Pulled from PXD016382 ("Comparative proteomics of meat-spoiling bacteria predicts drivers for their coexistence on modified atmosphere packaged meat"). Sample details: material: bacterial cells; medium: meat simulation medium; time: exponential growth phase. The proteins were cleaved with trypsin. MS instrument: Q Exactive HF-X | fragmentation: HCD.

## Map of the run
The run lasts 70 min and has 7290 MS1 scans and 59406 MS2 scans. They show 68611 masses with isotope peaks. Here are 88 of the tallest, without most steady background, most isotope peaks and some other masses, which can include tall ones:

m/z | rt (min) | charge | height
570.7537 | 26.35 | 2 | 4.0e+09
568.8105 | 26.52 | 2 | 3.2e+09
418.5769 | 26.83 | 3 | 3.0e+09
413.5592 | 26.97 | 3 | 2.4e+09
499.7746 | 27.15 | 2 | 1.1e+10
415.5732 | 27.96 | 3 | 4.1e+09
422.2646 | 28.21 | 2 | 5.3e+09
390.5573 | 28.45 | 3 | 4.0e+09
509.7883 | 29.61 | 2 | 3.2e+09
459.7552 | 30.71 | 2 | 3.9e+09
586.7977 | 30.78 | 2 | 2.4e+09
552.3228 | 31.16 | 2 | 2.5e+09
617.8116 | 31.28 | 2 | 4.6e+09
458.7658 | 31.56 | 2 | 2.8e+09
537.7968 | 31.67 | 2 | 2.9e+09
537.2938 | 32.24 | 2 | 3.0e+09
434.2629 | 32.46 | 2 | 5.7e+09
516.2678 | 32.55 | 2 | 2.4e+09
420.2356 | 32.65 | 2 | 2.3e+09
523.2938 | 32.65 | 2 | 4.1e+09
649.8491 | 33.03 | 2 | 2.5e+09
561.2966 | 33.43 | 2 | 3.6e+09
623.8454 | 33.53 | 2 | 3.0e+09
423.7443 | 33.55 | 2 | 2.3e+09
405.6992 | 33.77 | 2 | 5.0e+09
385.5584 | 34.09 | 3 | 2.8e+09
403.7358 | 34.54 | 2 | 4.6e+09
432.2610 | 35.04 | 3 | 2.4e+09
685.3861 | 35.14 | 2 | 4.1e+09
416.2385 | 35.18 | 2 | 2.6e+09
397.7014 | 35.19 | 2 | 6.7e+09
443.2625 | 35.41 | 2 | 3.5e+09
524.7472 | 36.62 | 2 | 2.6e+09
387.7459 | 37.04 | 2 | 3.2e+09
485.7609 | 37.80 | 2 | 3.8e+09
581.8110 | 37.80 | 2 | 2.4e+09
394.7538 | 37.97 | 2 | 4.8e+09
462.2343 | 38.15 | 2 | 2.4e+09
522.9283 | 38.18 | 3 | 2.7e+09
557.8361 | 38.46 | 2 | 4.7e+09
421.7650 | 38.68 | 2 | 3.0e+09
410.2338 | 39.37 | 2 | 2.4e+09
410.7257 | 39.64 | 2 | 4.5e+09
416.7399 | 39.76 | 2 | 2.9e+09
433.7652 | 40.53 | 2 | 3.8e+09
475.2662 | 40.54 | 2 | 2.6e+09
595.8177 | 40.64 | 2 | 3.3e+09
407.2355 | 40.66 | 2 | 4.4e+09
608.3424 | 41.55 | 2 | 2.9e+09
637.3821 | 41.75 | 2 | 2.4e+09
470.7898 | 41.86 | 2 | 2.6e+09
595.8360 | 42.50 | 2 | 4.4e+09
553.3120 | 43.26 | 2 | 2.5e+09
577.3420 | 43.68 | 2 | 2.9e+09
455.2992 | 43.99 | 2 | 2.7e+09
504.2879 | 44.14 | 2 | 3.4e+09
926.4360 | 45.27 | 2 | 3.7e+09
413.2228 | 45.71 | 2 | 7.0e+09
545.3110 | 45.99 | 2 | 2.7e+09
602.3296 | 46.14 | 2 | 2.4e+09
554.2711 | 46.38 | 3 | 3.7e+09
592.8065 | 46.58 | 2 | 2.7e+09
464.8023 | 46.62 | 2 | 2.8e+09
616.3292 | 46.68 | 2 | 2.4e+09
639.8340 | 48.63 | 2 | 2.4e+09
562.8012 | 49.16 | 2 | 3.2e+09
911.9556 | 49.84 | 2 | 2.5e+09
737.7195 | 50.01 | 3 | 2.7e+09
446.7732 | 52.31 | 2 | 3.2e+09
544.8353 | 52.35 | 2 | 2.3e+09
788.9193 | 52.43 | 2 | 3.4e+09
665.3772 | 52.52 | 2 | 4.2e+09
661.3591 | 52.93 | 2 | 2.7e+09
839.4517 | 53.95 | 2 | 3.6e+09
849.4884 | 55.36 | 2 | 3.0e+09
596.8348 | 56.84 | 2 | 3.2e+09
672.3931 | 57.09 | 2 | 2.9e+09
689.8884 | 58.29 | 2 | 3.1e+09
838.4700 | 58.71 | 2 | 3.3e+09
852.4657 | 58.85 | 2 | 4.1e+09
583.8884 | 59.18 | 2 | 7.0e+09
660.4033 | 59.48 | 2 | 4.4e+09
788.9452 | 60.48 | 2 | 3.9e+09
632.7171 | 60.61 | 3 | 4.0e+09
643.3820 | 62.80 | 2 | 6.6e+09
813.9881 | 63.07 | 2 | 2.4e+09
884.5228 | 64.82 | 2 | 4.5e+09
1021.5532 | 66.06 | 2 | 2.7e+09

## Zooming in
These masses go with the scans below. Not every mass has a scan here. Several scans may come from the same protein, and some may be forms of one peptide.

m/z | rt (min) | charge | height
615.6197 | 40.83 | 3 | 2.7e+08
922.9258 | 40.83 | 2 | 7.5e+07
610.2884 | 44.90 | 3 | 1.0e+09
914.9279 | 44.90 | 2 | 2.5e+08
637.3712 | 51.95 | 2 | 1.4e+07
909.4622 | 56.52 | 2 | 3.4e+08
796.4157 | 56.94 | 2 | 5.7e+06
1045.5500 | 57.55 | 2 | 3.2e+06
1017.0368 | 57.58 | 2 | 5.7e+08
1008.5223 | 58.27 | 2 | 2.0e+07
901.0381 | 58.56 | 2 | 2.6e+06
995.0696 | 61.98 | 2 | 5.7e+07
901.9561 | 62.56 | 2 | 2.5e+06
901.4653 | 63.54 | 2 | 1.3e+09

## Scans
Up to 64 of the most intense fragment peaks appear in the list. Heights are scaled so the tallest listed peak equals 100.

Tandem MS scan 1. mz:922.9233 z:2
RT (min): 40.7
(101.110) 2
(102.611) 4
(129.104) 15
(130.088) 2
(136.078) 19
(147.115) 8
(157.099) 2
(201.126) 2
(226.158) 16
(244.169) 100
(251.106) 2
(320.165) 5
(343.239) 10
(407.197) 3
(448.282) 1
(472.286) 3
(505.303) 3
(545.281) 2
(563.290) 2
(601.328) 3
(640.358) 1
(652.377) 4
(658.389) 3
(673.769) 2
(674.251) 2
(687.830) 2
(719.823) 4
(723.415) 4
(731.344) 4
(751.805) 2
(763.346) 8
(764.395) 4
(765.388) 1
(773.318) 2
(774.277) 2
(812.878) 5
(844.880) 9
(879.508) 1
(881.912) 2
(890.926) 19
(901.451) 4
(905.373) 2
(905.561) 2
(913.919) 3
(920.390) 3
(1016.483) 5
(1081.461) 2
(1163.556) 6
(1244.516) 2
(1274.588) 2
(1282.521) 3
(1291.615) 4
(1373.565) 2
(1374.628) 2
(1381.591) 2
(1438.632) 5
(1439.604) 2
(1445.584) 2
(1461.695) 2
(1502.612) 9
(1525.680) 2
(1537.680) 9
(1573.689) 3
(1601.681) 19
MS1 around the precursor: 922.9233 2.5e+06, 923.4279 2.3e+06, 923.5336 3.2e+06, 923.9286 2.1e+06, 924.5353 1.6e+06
Call: GVYSM[+15.9949]QFDHYEEVPK, near certain, 99%
Protein: Elongation factor G (fusA, A0A1D2JVD7)
What each peak is:
(101.110) 2 Imm-K
(102.611) 4 n/a
(129.104) 15 a2
(130.088) 2 y1-NH3
(136.078) 19 Imm-Y
(147.115) 8 y1
(157.099) 2 b2
(201.126) 2 n/a
(226.158) 16 y2-H2O
(244.169) 100 y2
(251.106) 2 YS internal
(320.165) 5 b3
(343.239) 10 y3
(407.197) 3 b4
(448.282) 1 n/a
(472.286) 3 y4
(505.303) 3 n/a
(545.281) 2 n/a
(563.290) 2 n/a
(601.328) 3 y5
(640.358) 1 n/a
(652.377) 4 n/a
(658.389) 3 n/a
(673.769) 2 n/a
(674.251) 2 n/a
(687.830) 2 y11-CH4SO^2
(719.823) 4 y11^2
(723.415) 4 n/a
(731.344) 4 y12-CH4SO^2
(751.805) 2 b12^2
(763.346) 8 y12^2
(764.395) 4 y6
(765.388) 1 n/a
(773.318) 2 n/a
(774.277) 2 n/a
(812.878) 5 y13-CH4SO^2
(844.880) 9 y13^2
(879.508) 1 n/a
(881.912) 2 n/a
(890.926) 19 prec-CH4SO^2
(901.451) 4 y7
(905.373) 2 n/a
(905.561) 2 n/a
(913.919) 3 prec-H2O^2
(920.390) 3 n/a
(1016.483) 5 y8
(1081.461) 2 b9
(1163.556) 6 y9
(1244.516) 2 b10
(1274.588) 2 y10-NH3
(1282.521) 3 n/a
(1291.615) 4 y10
(1373.565) 2 b11
(1374.628) 2 n/a
(1381.591) 2 n/a
(1438.632) 5 n/a
(1439.604) 2 n/a
(1445.584) 2 n/a
(1461.695) 2 n/a
(1502.612) 9 b12
(1525.680) 2 y12
(1537.680) 9 b13-CH4SO
(1573.689) 3 a13
(1601.681) 19 b13

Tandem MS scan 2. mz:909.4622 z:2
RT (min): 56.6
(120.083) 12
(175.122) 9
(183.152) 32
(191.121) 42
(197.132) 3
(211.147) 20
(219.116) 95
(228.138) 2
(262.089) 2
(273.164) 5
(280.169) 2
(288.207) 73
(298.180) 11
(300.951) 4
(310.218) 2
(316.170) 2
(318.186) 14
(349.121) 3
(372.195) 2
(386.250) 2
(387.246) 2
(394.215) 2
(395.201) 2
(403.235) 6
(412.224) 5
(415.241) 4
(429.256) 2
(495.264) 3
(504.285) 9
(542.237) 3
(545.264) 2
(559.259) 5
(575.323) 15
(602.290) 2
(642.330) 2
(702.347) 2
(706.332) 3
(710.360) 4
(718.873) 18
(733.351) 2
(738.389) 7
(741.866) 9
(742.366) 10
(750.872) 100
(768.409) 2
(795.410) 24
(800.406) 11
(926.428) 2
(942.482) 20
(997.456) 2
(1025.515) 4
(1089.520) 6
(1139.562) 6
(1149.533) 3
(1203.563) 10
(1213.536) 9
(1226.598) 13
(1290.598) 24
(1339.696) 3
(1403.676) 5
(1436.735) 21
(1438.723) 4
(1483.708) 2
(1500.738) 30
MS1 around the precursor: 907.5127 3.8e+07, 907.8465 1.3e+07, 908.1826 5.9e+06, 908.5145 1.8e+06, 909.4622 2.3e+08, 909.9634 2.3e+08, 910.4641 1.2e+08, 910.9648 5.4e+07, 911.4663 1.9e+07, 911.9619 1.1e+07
Call: AFVPLSNM[+15.9949]FGYATDLR, near certain, 99%
Protein: Elongation factor G (fusA, A0A1D2JVD7)
What each peak is:
(120.083) 12 Imm-F
(175.122) 9 y1
(183.152) 32 PL-CO internal
(191.121) 42 a2
(197.132) 3 VP internal
(211.147) 20 PL internal
(219.116) 95 b2
(228.138) 2 n/a
(262.089) 2 NM[+15.9949] internal
(273.164) 5 n/a
(280.169) 2 PLS-H2O internal
(288.207) 73 y2
(298.180) 11 PLS internal
(300.951) 4 n/a
(310.218) 2 VPL internal
(316.170) 2 n/a
(318.186) 14 b3
(349.121) 3 SNM[+15.9949] internal
(372.195) 2 n/a
(386.250) 2 n/a
(387.246) 2 a4
(394.215) 2 n/a
(395.201) 2 n/a
(403.235) 6 y3
(412.224) 5 PLSN internal
(415.241) 4 b4
(429.256) 2 n/a
(495.264) 3 n/a
(504.285) 9 y4
(542.237) 3 n/a
(545.264) 2 y9^2
(559.259) 5 PLSNM[+15.9949] internal
(575.323) 15 y5
(602.290) 2 y10^2
(642.330) 2 n/a
(702.347) 2 y12^2
(706.332) 3 PLSNM[+15.9949]F internal
(710.360) 4 n/a
(718.873) 18 y13-CH4SO^2
(733.351) 2 n/a
(738.389) 7 y6
(741.866) 9 y13-H2O^2
(742.366) 10 y13-NH3^2
(750.872) 100 y13^2
(768.409) 2 y14-CH4SO^2
(795.410) 24 y7
(800.406) 11 y14^2
(926.428) 2 n/a
(942.482) 20 y8
(997.456) 2 n/a
(1025.515) 4 y9-CH4SO
(1089.520) 6 y9
(1139.562) 6 y10-CH4SO
(1149.533) 3 n/a
(1203.563) 10 y10
(1213.536) 9 n/a
(1226.598) 13 y11-CH4SO
(1290.598) 24 y11
(1339.696) 3 n/a
(1403.676) 5 y12
(1436.735) 21 y13-CH4SO
(1438.723) 4 n/a
(1483.708) 2 y13-NH3
(1500.738) 30 y13

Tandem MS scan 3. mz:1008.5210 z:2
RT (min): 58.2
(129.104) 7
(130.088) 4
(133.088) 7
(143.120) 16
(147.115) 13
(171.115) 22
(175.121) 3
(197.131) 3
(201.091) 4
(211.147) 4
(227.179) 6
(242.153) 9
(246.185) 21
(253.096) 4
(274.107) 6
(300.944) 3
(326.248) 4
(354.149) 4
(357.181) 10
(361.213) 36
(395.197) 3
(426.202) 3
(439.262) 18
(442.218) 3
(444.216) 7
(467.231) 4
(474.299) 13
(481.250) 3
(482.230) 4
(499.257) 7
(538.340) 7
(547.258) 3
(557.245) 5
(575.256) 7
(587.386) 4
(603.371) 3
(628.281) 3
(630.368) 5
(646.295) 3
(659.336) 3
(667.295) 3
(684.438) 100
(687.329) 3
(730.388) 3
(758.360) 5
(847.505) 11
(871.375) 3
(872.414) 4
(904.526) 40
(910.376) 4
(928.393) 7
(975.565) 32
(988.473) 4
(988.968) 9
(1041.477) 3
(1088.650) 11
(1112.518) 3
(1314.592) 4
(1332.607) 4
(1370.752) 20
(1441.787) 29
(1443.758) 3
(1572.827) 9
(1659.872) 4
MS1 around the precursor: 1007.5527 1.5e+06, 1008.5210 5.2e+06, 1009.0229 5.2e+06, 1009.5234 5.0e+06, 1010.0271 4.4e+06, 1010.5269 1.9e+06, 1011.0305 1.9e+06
Call: GLADSMAN[-17.0265]GQLAGYPLIDVK, toss-up, 45%; else GLADSMANGQ[-17.0265]LAGYPLIDVK, long shot, 30%; else other, long shot, 25%
The doubt is over which residue is modified.
Protein: Elongation factor G (fusA, A0A1D2JVD7), if the peptide is right
What each peak is, taking the likeliest candidate:
(129.104) 7 y1-H2O
(130.088) 4 y1-NH3
(133.088) 7 n/a
(143.120) 16 a2
(147.115) 13 y1
(171.115) 22 b2
(175.121) 3 n/a
(197.131) 3 n/a
(201.091) 4 n/a
(211.147) 4 PL internal
(227.179) 6 LI internal
(242.153) 9 b3
(246.185) 21 y2
(253.096) 4 n/a
(274.107) 6 ADS internal
(300.944) 3 n/a
(326.248) 4 n/a
(354.149) 4 n/a
(357.181) 10 b4
(361.213) 36 y3
(395.197) 3 n/a
(426.202) 3 b5-H2O
(439.262) 18 PLID internal
(442.218) 3 n/a
(444.216) 7 b5
(467.231) 4 n/a
(474.299) 13 y4
(481.250) 3 n/a
(482.230) 4 n/a
(499.257) 7 n/a
(538.340) 7 n/a
(547.258) 3 a6
(557.245) 5 b6-H2O
(575.256) 7 b6
(587.386) 4 y5
(603.371) 3 n/a
(628.281) 3 b7-H2O
(630.368) 5 n/a
(646.295) 3 b7
(659.336) 3 n/a
(667.295) 3 n/a
(684.438) 100 y6
(687.329) 3 n/a
(730.388) 3 n/a
(758.360) 5 n/a
(847.505) 11 y7
(871.375) 3 n/a
(872.414) 4 n/a
(904.526) 40 y8
(910.376) 4 n/a
(928.393) 7 b10
(975.565) 32 y9
(988.473) 4 n/a
(988.968) 9 n/a
(1041.477) 3 b11
(1088.650) 11 y10
(1112.518) 3 b12
(1314.592) 4 b14-H2O
(1332.607) 4 b14
(1370.752) 20 y13
(1441.787) 29 y14
(1443.758) 3 n/a
(1572.827) 9 y15
(1659.872) 4 y16

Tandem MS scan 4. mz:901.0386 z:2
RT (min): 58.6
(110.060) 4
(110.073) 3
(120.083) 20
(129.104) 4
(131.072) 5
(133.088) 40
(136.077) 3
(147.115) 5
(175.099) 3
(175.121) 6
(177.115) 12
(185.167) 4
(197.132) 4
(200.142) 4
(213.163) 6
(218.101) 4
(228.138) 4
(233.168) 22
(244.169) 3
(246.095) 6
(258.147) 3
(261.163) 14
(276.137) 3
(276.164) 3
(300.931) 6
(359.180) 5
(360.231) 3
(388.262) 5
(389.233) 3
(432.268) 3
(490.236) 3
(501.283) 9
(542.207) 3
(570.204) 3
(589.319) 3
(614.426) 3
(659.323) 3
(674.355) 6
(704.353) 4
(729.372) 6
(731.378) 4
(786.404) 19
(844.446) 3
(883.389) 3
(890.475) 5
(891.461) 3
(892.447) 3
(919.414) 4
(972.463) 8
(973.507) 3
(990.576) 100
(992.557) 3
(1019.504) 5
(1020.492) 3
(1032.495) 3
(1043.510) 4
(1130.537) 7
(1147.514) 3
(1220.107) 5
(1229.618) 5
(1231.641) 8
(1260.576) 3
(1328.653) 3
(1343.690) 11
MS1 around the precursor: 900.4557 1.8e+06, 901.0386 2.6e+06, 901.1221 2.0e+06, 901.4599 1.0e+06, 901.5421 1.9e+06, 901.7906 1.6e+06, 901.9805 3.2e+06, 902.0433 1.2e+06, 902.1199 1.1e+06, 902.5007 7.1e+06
Call: not identified

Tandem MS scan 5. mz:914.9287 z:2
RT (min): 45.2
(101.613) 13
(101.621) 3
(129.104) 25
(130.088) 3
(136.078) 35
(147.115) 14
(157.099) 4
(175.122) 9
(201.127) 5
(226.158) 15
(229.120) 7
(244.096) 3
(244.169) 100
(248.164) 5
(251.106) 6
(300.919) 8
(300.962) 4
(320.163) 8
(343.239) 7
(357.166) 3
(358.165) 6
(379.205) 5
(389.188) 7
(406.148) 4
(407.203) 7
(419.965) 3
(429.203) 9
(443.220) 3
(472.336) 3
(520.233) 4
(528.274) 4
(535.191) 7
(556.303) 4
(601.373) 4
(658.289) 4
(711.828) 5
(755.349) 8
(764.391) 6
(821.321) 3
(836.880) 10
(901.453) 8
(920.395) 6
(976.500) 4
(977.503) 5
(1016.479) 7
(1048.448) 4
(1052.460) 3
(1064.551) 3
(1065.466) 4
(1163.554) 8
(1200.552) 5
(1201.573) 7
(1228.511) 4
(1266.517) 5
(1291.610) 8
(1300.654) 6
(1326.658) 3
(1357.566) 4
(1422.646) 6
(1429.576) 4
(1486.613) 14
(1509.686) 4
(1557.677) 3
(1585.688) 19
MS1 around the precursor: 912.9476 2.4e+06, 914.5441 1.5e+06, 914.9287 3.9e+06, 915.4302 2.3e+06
Relative to scan 1, the neutral mass is about 15.99 Da lighter. Recurring here: scan 1's y1, y2, y3, y6, y7, y8, y9 and y10. Shifted by that mass: that scan's b9 to 1065.466, b10 to 1228.511, b11 to 1357.566, b12 to 1486.613, b13 to 1585.688.
Call: GVYSMQFDHYEEVPK, near certain, 99%
Protein: Elongation factor G (fusA, A0A1D2JVD7)
What each peak is:
(101.613) 13 n/a
(101.621) 3 n/a
(129.104) 25 a2
(130.088) 3 y1-NH3
(136.078) 35 Imm-Y
(147.115) 14 y1
(157.099) 4 b2
(175.122) 9 n/a
(201.127) 5 EV-CO internal
(226.158) 15 y2-H2O
(229.120) 7 EV internal
(244.096) 3 n/a
(244.169) 100 y2
(248.164) 5 n/a
(251.106) 6 YS internal
(300.919) 8 n/a
(300.962) 4 n/a
(320.163) 8 b3
(343.239) 7 y3
(357.166) 3 n/a
(358.165) 6 EEV internal
(379.205) 5 a4
(389.188) 7 b4-H2O
(406.148) 4 n/a
(407.203) 7 b4
(419.965) 3 n/a
(429.203) 9 n/a
(443.220) 3 n/a
(472.336) 3 n/a
(520.233) 4 b5-H2O
(528.274) 4 n/a
(535.191) 7 n/a
(556.303) 4 n/a
(601.373) 4 n/a
(658.289) 4 n/a
(711.828) 5 y11^2
(755.349) 8 y12^2
(764.391) 6 y6
(821.321) 3 n/a
(836.880) 10 y13^2
(901.453) 8 y7
(920.395) 6 n/a
(976.500) 4 n/a
(977.503) 5 n/a
(1016.479) 7 y8
(1048.448) 4 n/a
(1052.460) 3 n/a
(1064.551) 3 n/a
(1065.466) 4 b9
(1163.554) 8 y9
(1200.552) 5 n/a
(1201.573) 7 n/a
(1228.511) 4 b10
(1266.517) 5 n/a
(1291.610) 8 y10
(1300.654) 6 n/a
(1326.658) 3 n/a
(1357.566) 4 b11
(1422.646) 6 y11
(1429.576) 4 n/a
(1486.613) 14 b12
(1509.686) 4 y12
(1557.677) 3 n/a
(1585.688) 19 b13

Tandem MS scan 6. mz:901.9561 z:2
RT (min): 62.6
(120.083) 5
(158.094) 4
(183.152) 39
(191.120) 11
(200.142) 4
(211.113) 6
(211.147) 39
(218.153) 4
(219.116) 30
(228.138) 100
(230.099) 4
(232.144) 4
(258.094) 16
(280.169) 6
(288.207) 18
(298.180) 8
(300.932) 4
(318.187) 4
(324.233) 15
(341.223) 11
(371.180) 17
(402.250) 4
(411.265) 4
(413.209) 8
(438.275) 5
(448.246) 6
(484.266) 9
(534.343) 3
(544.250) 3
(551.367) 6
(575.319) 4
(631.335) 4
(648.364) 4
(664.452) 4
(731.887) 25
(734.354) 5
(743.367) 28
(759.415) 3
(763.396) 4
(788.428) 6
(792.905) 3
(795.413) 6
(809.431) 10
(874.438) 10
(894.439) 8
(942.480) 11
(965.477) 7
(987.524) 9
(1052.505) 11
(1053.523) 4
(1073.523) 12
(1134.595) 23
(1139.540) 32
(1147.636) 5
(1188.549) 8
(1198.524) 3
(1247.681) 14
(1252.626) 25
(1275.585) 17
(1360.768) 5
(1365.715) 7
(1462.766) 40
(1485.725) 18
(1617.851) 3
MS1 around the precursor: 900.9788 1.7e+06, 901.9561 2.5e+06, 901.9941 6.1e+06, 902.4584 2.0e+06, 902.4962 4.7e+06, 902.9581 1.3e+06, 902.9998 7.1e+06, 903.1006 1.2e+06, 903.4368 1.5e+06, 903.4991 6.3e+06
Relative to scan 2, the neutral mass is about 15.01 Da lighter. The peaks in common include scan 2's b2, b3, y2, y5, y7 and y8. Shifted by that mass, divided by the ion's charge: scan 2's y10 to 1188.549, y11 to 1275.585, y13 to 1485.725, y13^2 to 743.367, y14^2 to 792.905.
Call: AFVPLSN[+0.9840]MFGYATDLR, near certain, 99%
Protein: Elongation factor G (fusA, A0A1D2JVD7)
What each peak is:
(120.083) 5 Imm-F
(158.094) 4 y1-NH3
(183.152) 39 n/a
(191.120) 11 a2
(200.142) 4 n/a
(211.113) 6 n/a
(211.147) 39 n/a
(218.153) 4 n/a
(219.116) 30 b2
(228.138) 100 n/a
(230.099) 4 n/a
(232.144) 4 n/a
(258.094) 16 n/a
(280.169) 6 PLS-H2O internal
(288.207) 18 y2
(298.180) 8 PLS internal
(300.932) 4 n/a
(318.187) 4 b3
(324.233) 15 n/a
(341.223) 11 n/a
(371.180) 17 n/a
(402.250) 4 n/a
(411.265) 4 n/a
(413.209) 8 PLSN[+0.9840] internal
(438.275) 5 n/a
(448.246) 6 n/a
(484.266) 9 n/a
(534.343) 3 n/a
(544.250) 3 PLSN[+0.9840]M internal
(551.367) 6 n/a
(575.319) 4 y5
(631.335) 4 n/a
(648.364) 4 n/a
(664.452) 4 n/a
(731.887) 25 n/a
(734.354) 5 y13-H2O^2
(743.367) 28 y13^2
(759.415) 3 n/a
(763.396) 4 n/a
(788.428) 6 n/a
(792.905) 3 y14^2
(795.413) 6 y7
(809.431) 10 n/a
(874.438) 10 n/a
(894.439) 8 n/a
(942.480) 11 y8
(965.477) 7 n/a
(987.524) 9 n/a
(1052.505) 11 n/a
(1053.523) 4 n/a
(1073.523) 12 y9
(1134.595) 23 n/a
(1139.540) 32 n/a
(1147.636) 5 n/a
(1188.549) 8 y10
(1198.524) 3 n/a
(1247.681) 14 n/a
(1252.626) 25 n/a
(1275.585) 17 y11
(1360.768) 5 n/a
(1365.715) 7 n/a
(1462.766) 40 n/a
(1485.725) 18 y13
(1617.851) 3 n/a

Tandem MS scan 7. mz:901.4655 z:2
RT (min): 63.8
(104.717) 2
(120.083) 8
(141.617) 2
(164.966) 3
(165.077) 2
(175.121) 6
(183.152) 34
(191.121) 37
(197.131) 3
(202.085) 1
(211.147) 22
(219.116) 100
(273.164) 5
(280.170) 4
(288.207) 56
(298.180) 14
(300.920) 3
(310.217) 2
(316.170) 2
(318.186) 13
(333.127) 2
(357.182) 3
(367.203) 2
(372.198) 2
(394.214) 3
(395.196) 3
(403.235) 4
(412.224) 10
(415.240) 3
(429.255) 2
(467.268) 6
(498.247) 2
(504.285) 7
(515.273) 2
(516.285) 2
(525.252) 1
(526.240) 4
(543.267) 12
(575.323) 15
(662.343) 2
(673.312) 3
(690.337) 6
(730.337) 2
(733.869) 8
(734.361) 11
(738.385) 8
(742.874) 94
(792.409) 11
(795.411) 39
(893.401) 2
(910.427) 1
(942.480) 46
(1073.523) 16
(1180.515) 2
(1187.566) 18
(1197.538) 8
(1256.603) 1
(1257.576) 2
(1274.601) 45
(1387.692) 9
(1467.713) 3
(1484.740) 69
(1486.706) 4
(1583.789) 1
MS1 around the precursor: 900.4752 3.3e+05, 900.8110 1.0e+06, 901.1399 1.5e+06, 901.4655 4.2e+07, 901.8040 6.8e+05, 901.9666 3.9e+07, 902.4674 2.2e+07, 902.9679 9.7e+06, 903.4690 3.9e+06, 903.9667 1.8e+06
Compared with scan 6, this peptide measures about 0.98 Da lighter. Shared peaks include that scan's b2, b3, y2, y5, y7, y8 and y9. Shifted by that mass, divided by the ion's charge: scan 6's y10 to 1187.566, y11 to 1274.601, y13 to 1484.740, y13^2 to 742.874, y14^2 to 792.409.
Call: AFVPLSNMFGYATDLR, near certain, 99%
Protein: Elongation factor G (fusA, A0A1D2JVD7)
What each peak is:
(104.717) 2 n/a
(120.083) 8 Imm-F
(141.617) 2 n/a
(164.966) 3 n/a
(165.077) 2 n/a
(175.121) 6 y1
(183.152) 34 PL-CO internal
(191.121) 37 a2
(197.131) 3 VP internal
(202.085) 1 SN internal
(211.147) 22 PL internal
(219.116) 100 b2
(273.164) 5 n/a
(280.170) 4 PLS-H2O internal
(288.207) 56 y2
(298.180) 14 PLS internal
(300.920) 3 n/a
(310.217) 2 VPL internal
(316.170) 2 n/a
(318.186) 13 b3
(333.127) 2 SNM internal
(357.182) 3 n/a
(367.203) 2 n/a
(372.198) 2 n/a
(394.214) 3 n/a
(395.196) 3 n/a
(403.235) 4 y3
(412.224) 10 PLSN internal
(415.240) 3 b4
(429.255) 2 n/a
(467.268) 6 n/a
(498.247) 2 n/a
(504.285) 7 y4
(515.273) 2 n/a
(516.285) 2 n/a
(525.252) 1 n/a
(526.240) 4 n/a
(543.267) 12 PLSNM internal
(575.323) 15 y5
(662.343) 2 n/a
(673.312) 3 n/a
(690.337) 6 PLSNMF internal
(730.337) 2 n/a
(733.869) 8 y13-H2O^2
(734.361) 11 y13-NH3^2
(738.385) 8 y6
(742.874) 94 y13^2
(792.409) 11 y14^2
(795.411) 39 y7
(893.401) 2 n/a
(910.427) 1 n/a
(942.480) 46 y8
(1073.523) 16 y9
(1180.515) 2 n/a
(1187.566) 18 y10
(1197.538) 8 n/a
(1256.603) 1 n/a
(1257.576) 2 y11-NH3
(1274.601) 45 y11
(1387.692) 9 y12
(1467.713) 3 y13-NH3
(1484.740) 69 y13
(1486.706) 4 n/a
(1583.789) 1 n/a

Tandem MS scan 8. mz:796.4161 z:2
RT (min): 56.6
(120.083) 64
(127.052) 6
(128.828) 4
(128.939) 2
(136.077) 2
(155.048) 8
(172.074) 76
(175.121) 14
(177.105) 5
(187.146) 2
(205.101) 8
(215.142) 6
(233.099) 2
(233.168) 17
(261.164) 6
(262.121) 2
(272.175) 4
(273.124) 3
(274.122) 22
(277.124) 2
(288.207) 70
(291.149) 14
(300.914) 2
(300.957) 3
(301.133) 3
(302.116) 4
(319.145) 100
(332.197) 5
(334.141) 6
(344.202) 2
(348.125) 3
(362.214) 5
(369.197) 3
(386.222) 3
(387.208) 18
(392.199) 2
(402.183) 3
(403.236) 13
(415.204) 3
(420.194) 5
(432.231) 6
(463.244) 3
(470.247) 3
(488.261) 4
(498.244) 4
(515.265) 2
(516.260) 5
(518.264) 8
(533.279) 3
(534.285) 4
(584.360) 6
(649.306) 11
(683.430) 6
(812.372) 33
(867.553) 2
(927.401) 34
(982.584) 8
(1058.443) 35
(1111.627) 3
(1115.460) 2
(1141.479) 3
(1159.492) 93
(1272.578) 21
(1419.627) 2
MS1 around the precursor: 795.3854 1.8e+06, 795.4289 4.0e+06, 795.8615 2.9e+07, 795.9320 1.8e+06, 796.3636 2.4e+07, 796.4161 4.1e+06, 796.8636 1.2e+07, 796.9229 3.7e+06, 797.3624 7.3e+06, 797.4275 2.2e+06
Call: GFEFEN[+0.9840]AIVGGVVPR, toss-up, 60%; else other, toss-up, 40%
Protein: Elongation factor G (fusA, A0A1D2JVD7), if the peptide is right
What each peak is:
(120.083) 64 Imm-F
(127.052) 6 n/a
(128.828) 4 n/a
(128.939) 2 n/a
(136.077) 2 n/a
(155.048) 8 n/a
(172.074) 76 n/a
(175.121) 14 y1
(177.105) 5 a2
(187.146) 2 n/a
(205.101) 8 b2
(215.142) 6 n/a
(233.099) 2 n/a
(233.168) 17 n/a
(261.164) 6 n/a
(262.121) 2 n/a
(272.175) 4 y2
(273.124) 3 n/a
(274.122) 22 n/a
(277.124) 2 n/a
(288.207) 70 n/a
(291.149) 14 n/a
(300.914) 2 n/a
(300.957) 3 n/a
(301.133) 3 n/a
(302.116) 4 n/a
(319.145) 100 n/a
(332.197) 5 n/a
(334.141) 6 b3
(344.202) 2 n/a
(348.125) 3 n/a
(362.214) 5 n/a
(369.197) 3 n/a
(386.222) 3 n/a
(387.208) 18 n/a
(392.199) 2 n/a
(402.183) 3 n/a
(403.236) 13 n/a
(415.204) 3 n/a
(420.194) 5 n/a
(432.231) 6 n/a
(463.244) 3 n/a
(470.247) 3 n/a
(488.261) 4 n/a
(498.244) 4 n/a
(515.265) 2 n/a
(516.260) 5 n/a
(518.264) 8 n/a
(533.279) 3 n/a
(534.285) 4 n/a
(584.360) 6 y6
(649.306) 11 n/a
(683.430) 6 y7
(812.372) 33 n/a
(867.553) 2 y9
(927.401) 34 n/a
(982.584) 8 y10
(1058.443) 35 n/a
(1111.627) 3 y11
(1115.460) 2 n/a
(1141.479) 3 n/a
(1159.492) 93 n/a
(1272.578) 21 n/a
(1419.627) 2 n/a

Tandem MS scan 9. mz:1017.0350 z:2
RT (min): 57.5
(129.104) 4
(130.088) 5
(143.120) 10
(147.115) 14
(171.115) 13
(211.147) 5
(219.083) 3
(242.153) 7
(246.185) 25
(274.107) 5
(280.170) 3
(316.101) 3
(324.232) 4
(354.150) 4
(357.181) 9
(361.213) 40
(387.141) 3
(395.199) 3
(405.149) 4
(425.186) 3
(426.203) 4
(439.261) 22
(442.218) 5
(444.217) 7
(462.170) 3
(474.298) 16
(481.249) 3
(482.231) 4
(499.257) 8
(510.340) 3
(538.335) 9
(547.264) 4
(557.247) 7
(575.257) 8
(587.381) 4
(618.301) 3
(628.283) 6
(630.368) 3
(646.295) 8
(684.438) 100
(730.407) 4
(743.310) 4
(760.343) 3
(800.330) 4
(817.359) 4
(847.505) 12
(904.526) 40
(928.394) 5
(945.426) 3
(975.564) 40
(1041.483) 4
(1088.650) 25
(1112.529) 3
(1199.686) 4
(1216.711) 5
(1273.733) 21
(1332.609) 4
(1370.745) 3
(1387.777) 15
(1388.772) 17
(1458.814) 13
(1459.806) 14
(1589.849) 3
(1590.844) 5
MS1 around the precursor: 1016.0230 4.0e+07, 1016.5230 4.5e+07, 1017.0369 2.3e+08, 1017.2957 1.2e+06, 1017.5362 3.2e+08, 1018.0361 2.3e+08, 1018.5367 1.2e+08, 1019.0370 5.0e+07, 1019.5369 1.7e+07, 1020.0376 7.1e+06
Call: GLADSMANGQLAGYPLIDVK, near certain, 99%
Protein: Elongation factor G (fusA, A0A1D2JVD7)
What each peak is:
(129.104) 4 y1-H2O
(130.088) 5 y1-NH3
(143.120) 10 a2
(147.115) 14 y1
(171.115) 13 b2
(211.147) 5 PL internal
(219.083) 3 SM internal
(242.153) 7 b3
(246.185) 25 y2
(274.107) 5 ADS internal
(280.170) 3 n/a
(316.101) 3 n/a
(324.232) 4 PLI internal
(354.150) 4 n/a
(357.181) 9 b4
(361.213) 40 y3
(387.141) 3 n/a
(395.199) 3 n/a
(405.149) 4 ADSM internal
(425.186) 3 n/a
(426.203) 4 b5-H2O
(439.261) 22 PLID internal
(442.218) 5 n/a
(444.217) 7 b5
(462.170) 3 n/a
(474.298) 16 y4
(481.249) 3 n/a
(482.231) 4 n/a
(499.257) 8 n/a
(510.340) 3 n/a
(538.335) 9 PLIDV internal
(547.264) 4 a6
(557.247) 7 b6-H2O
(575.257) 8 b6
(587.381) 4 y5
(618.301) 3 a7
(628.283) 6 b7-H2O
(630.368) 3 n/a
(646.295) 8 b7
(684.438) 100 y6
(730.407) 4 n/a
(743.310) 4 b8-NH3
(760.343) 3 b8
(800.330) 4 b9-NH3
(817.359) 4 b9
(847.505) 12 y7
(904.526) 40 y8
(928.394) 5 b10-NH3
(945.426) 3 b10
(975.564) 40 y9
(1041.483) 4 b11-NH3
(1088.650) 25 y10
(1112.529) 3 b12-NH3
(1199.686) 4 y11-NH3
(1216.711) 5 y11
(1273.733) 21 y12
(1332.609) 4 b14-NH3
(1370.745) 3 y13-NH3
(1387.777) 15 y13
(1388.772) 17 y13 isotope
(1458.814) 13 y14
(1459.806) 14 y14 isotope
(1589.849) 3 y15
(1590.844) 5 y15 isotope

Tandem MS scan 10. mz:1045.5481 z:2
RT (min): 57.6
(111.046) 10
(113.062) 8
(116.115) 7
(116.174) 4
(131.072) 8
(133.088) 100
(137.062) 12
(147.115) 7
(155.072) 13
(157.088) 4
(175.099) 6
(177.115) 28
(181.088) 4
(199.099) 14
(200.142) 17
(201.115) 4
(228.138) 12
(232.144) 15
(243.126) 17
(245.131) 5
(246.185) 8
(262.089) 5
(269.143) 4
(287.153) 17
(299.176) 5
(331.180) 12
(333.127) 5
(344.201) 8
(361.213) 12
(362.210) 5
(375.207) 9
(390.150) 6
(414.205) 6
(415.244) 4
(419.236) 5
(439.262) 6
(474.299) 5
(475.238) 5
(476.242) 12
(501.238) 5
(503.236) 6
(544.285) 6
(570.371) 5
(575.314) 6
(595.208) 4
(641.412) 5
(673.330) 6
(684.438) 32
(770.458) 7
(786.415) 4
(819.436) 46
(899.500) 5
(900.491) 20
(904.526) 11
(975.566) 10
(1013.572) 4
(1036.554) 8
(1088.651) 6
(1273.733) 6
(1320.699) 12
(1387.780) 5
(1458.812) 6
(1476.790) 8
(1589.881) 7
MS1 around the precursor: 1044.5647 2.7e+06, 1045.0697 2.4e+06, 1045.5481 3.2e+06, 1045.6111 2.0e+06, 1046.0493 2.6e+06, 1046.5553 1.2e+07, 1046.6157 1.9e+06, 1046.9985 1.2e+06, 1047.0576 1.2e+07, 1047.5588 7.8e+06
Compared with scan 9, the neutral mass is about 57.03 Da heavier. Recurring here: scan 9's y4, y6, y8, y9, y10, y12, y13 and y14. Shifted by that mass: scan 9's b2 to 228.138, b3 to 299.176, b4 to 414.205, b5 to 501.238.
Call: [+57.0215]-GLADSMANGQLAGYPLIDVK, likely, 70%; else other, long shot, 30%
Protein: Elongation factor G (fusA, A0A1D2JVD7), if the peptide is right
What each peak is:
(111.046) 10 n/a
(113.062) 8 n/a
(116.115) 7 n/a
(116.174) 4 n/a
(131.072) 8 n/a
(133.088) 100 n/a
(137.062) 12 n/a
(147.115) 7 y1
(155.072) 13 n/a
(157.088) 4 n/a
(175.099) 6 n/a
(177.115) 28 n/a
(181.088) 4 n/a
(199.099) 14 n/a
(200.142) 17 a2
(201.115) 4 n/a
(228.138) 12 b2
(232.144) 15 n/a
(243.126) 17 n/a
(245.131) 5 n/a
(246.185) 8 y2
(262.089) 5 n/a
(269.143) 4 n/a
(287.153) 17 n/a
(299.176) 5 b3
(331.180) 12 n/a
(333.127) 5 n/a
(344.201) 8 n/a
(361.213) 12 y3
(362.210) 5 n/a
(375.207) 9 n/a
(390.150) 6 n/a
(414.205) 6 b4
(415.244) 4 n/a
(419.236) 5 n/a
(439.262) 6 PLID internal
(474.299) 5 y4
(475.238) 5 n/a
(476.242) 12 n/a
(501.238) 5 b5
(503.236) 6 n/a
(544.285) 6 n/a
(570.371) 5 n/a
(575.314) 6 n/a
(595.208) 4 n/a
(641.412) 5 n/a
(673.330) 6 n/a
(684.438) 32 y6
(770.458) 7 n/a
(786.415) 4 n/a
(819.436) 46 n/a
(899.500) 5 n/a
(900.491) 20 n/a
(904.526) 11 y8
(975.566) 10 y9
(1013.572) 4 n/a
(1036.554) 8 n/a
(1088.651) 6 y10
(1273.733) 6 y12
(1320.699) 12 n/a
(1387.780) 5 y13
(1458.812) 6 y14
(1476.790) 8 n/a
(1589.881) 7 n/a

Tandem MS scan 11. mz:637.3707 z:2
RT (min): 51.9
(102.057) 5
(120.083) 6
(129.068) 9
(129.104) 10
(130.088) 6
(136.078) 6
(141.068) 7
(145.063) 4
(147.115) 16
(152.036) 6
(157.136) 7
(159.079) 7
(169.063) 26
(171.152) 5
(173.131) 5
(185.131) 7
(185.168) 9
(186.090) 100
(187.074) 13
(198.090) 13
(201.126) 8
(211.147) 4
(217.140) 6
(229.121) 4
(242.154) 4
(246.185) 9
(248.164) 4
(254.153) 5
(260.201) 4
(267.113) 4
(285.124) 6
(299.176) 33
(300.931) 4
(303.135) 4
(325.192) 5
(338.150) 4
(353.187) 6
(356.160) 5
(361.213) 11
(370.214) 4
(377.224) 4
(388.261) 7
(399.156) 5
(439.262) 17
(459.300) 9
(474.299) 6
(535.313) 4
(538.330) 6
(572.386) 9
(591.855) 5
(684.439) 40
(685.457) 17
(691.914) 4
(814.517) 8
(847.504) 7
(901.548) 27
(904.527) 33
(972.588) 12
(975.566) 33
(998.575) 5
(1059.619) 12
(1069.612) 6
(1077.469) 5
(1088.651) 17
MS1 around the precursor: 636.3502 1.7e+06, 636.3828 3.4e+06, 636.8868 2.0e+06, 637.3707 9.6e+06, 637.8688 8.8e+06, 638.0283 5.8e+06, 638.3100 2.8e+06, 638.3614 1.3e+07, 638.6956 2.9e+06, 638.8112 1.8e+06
Compared with scan 9, the neutral mass is about 759.33 Da lighter. Shared peaks include scan 9's y2, y3, y4, y6, y7, y8, y9 and y10.
Call: GQLAGYPLIDVK, near certain, 99%
Protein: Elongation factor G (fusA, A0A1D2JVD7)
What each peak is:
(102.057) 5 n/a
(120.083) 6 n/a
(129.068) 9 AG internal
(129.104) 10 y1-H2O
(130.088) 6 y1-NH3
(136.078) 6 Imm-Y
(141.068) 7 n/a
(145.063) 4 n/a
(147.115) 16 y1
(152.036) 6 n/a
(157.136) 7 LA-CO internal
(159.079) 7 n/a
(169.063) 26 b2-NH3
(171.152) 5 n/a
(173.131) 5 n/a
(185.131) 7 LA internal
(185.168) 9 n/a
(186.090) 100 b2
(187.074) 13 n/a
(198.090) 13 n/a
(201.126) 8 ID-CO internal
(211.147) 4 PL internal
(217.140) 6 n/a
(229.121) 4 ID internal
(242.154) 4 QL internal
(246.185) 9 y2
(248.164) 4 n/a
(254.153) 5 n/a
(260.201) 4 n/a
(267.113) 4 n/a
(285.124) 6 n/a
(299.176) 33 b3
(300.931) 4 n/a
(303.135) 4 n/a
(325.192) 5 n/a
(338.150) 4 n/a
(353.187) 6 b4-NH3
(356.160) 5 n/a
(361.213) 11 y3
(370.214) 4 b4
(377.224) 4 n/a
(388.261) 7 n/a
(399.156) 5 n/a
(439.262) 17 PLID internal
(459.300) 9 n/a
(474.299) 6 y4
(535.313) 4 n/a
(538.330) 6 PLIDV internal
(572.386) 9 n/a
(591.855) 5 n/a
(684.439) 40 y6
(685.457) 17 n/a
(691.914) 4 n/a
(814.517) 8 n/a
(847.504) 7 y7
(901.548) 27 n/a
(904.527) 33 y8
(972.588) 12 n/a
(975.566) 33 y9
(998.575) 5 n/a
(1059.619) 12 n/a
(1069.612) 6 n/a
(1077.469) 5 n/a
(1088.651) 17 y10

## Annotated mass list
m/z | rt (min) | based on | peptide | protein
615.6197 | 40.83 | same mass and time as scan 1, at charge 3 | GVYSM[+15.9949]QFDHYEEVPK | fusA
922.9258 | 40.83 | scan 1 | GVYSM[+15.9949]QFDHYEEVPK | fusA
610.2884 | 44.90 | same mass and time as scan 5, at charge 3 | GVYSMQFDHYEEVPK | fusA
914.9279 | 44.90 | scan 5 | GVYSMQFDHYEEVPK | fusA
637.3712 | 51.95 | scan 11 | GQLAGYPLIDVK | fusA
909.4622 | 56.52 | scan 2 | AFVPLSNM[+15.9949]FGYATDLR | fusA
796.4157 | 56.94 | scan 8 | GFEFEN[+0.9840]AIVGGVVPR (uncertain) | fusA, if the peptide is right
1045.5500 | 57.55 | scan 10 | [+57.0215]-GLADSMANGQLAGYPLIDVK (uncertain) | fusA, if the peptide is right
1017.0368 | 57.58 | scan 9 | GLADSMANGQLAGYPLIDVK | fusA
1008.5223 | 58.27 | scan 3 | GLADSMAN[-17.0265]GQLAGYPLIDVK (only a guess) | fusA, if the peptide is right
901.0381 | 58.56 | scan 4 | unknown | -
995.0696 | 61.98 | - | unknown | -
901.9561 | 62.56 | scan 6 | AFVPLSN[+0.9840]MFGYATDLR | fusA
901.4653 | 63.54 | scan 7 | AFVPLSNMFGYATDLR | fusA

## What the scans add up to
- Scans 1, 2, 5, 6, 7, 9 and 11: 4 peptides of Elongation factor G (fusA, A0A1D2JVD7). These scans cover residues 542-561, 642-657 and 664-678 of its 691 residues. Scans 3, 8 and 10 may belong here too.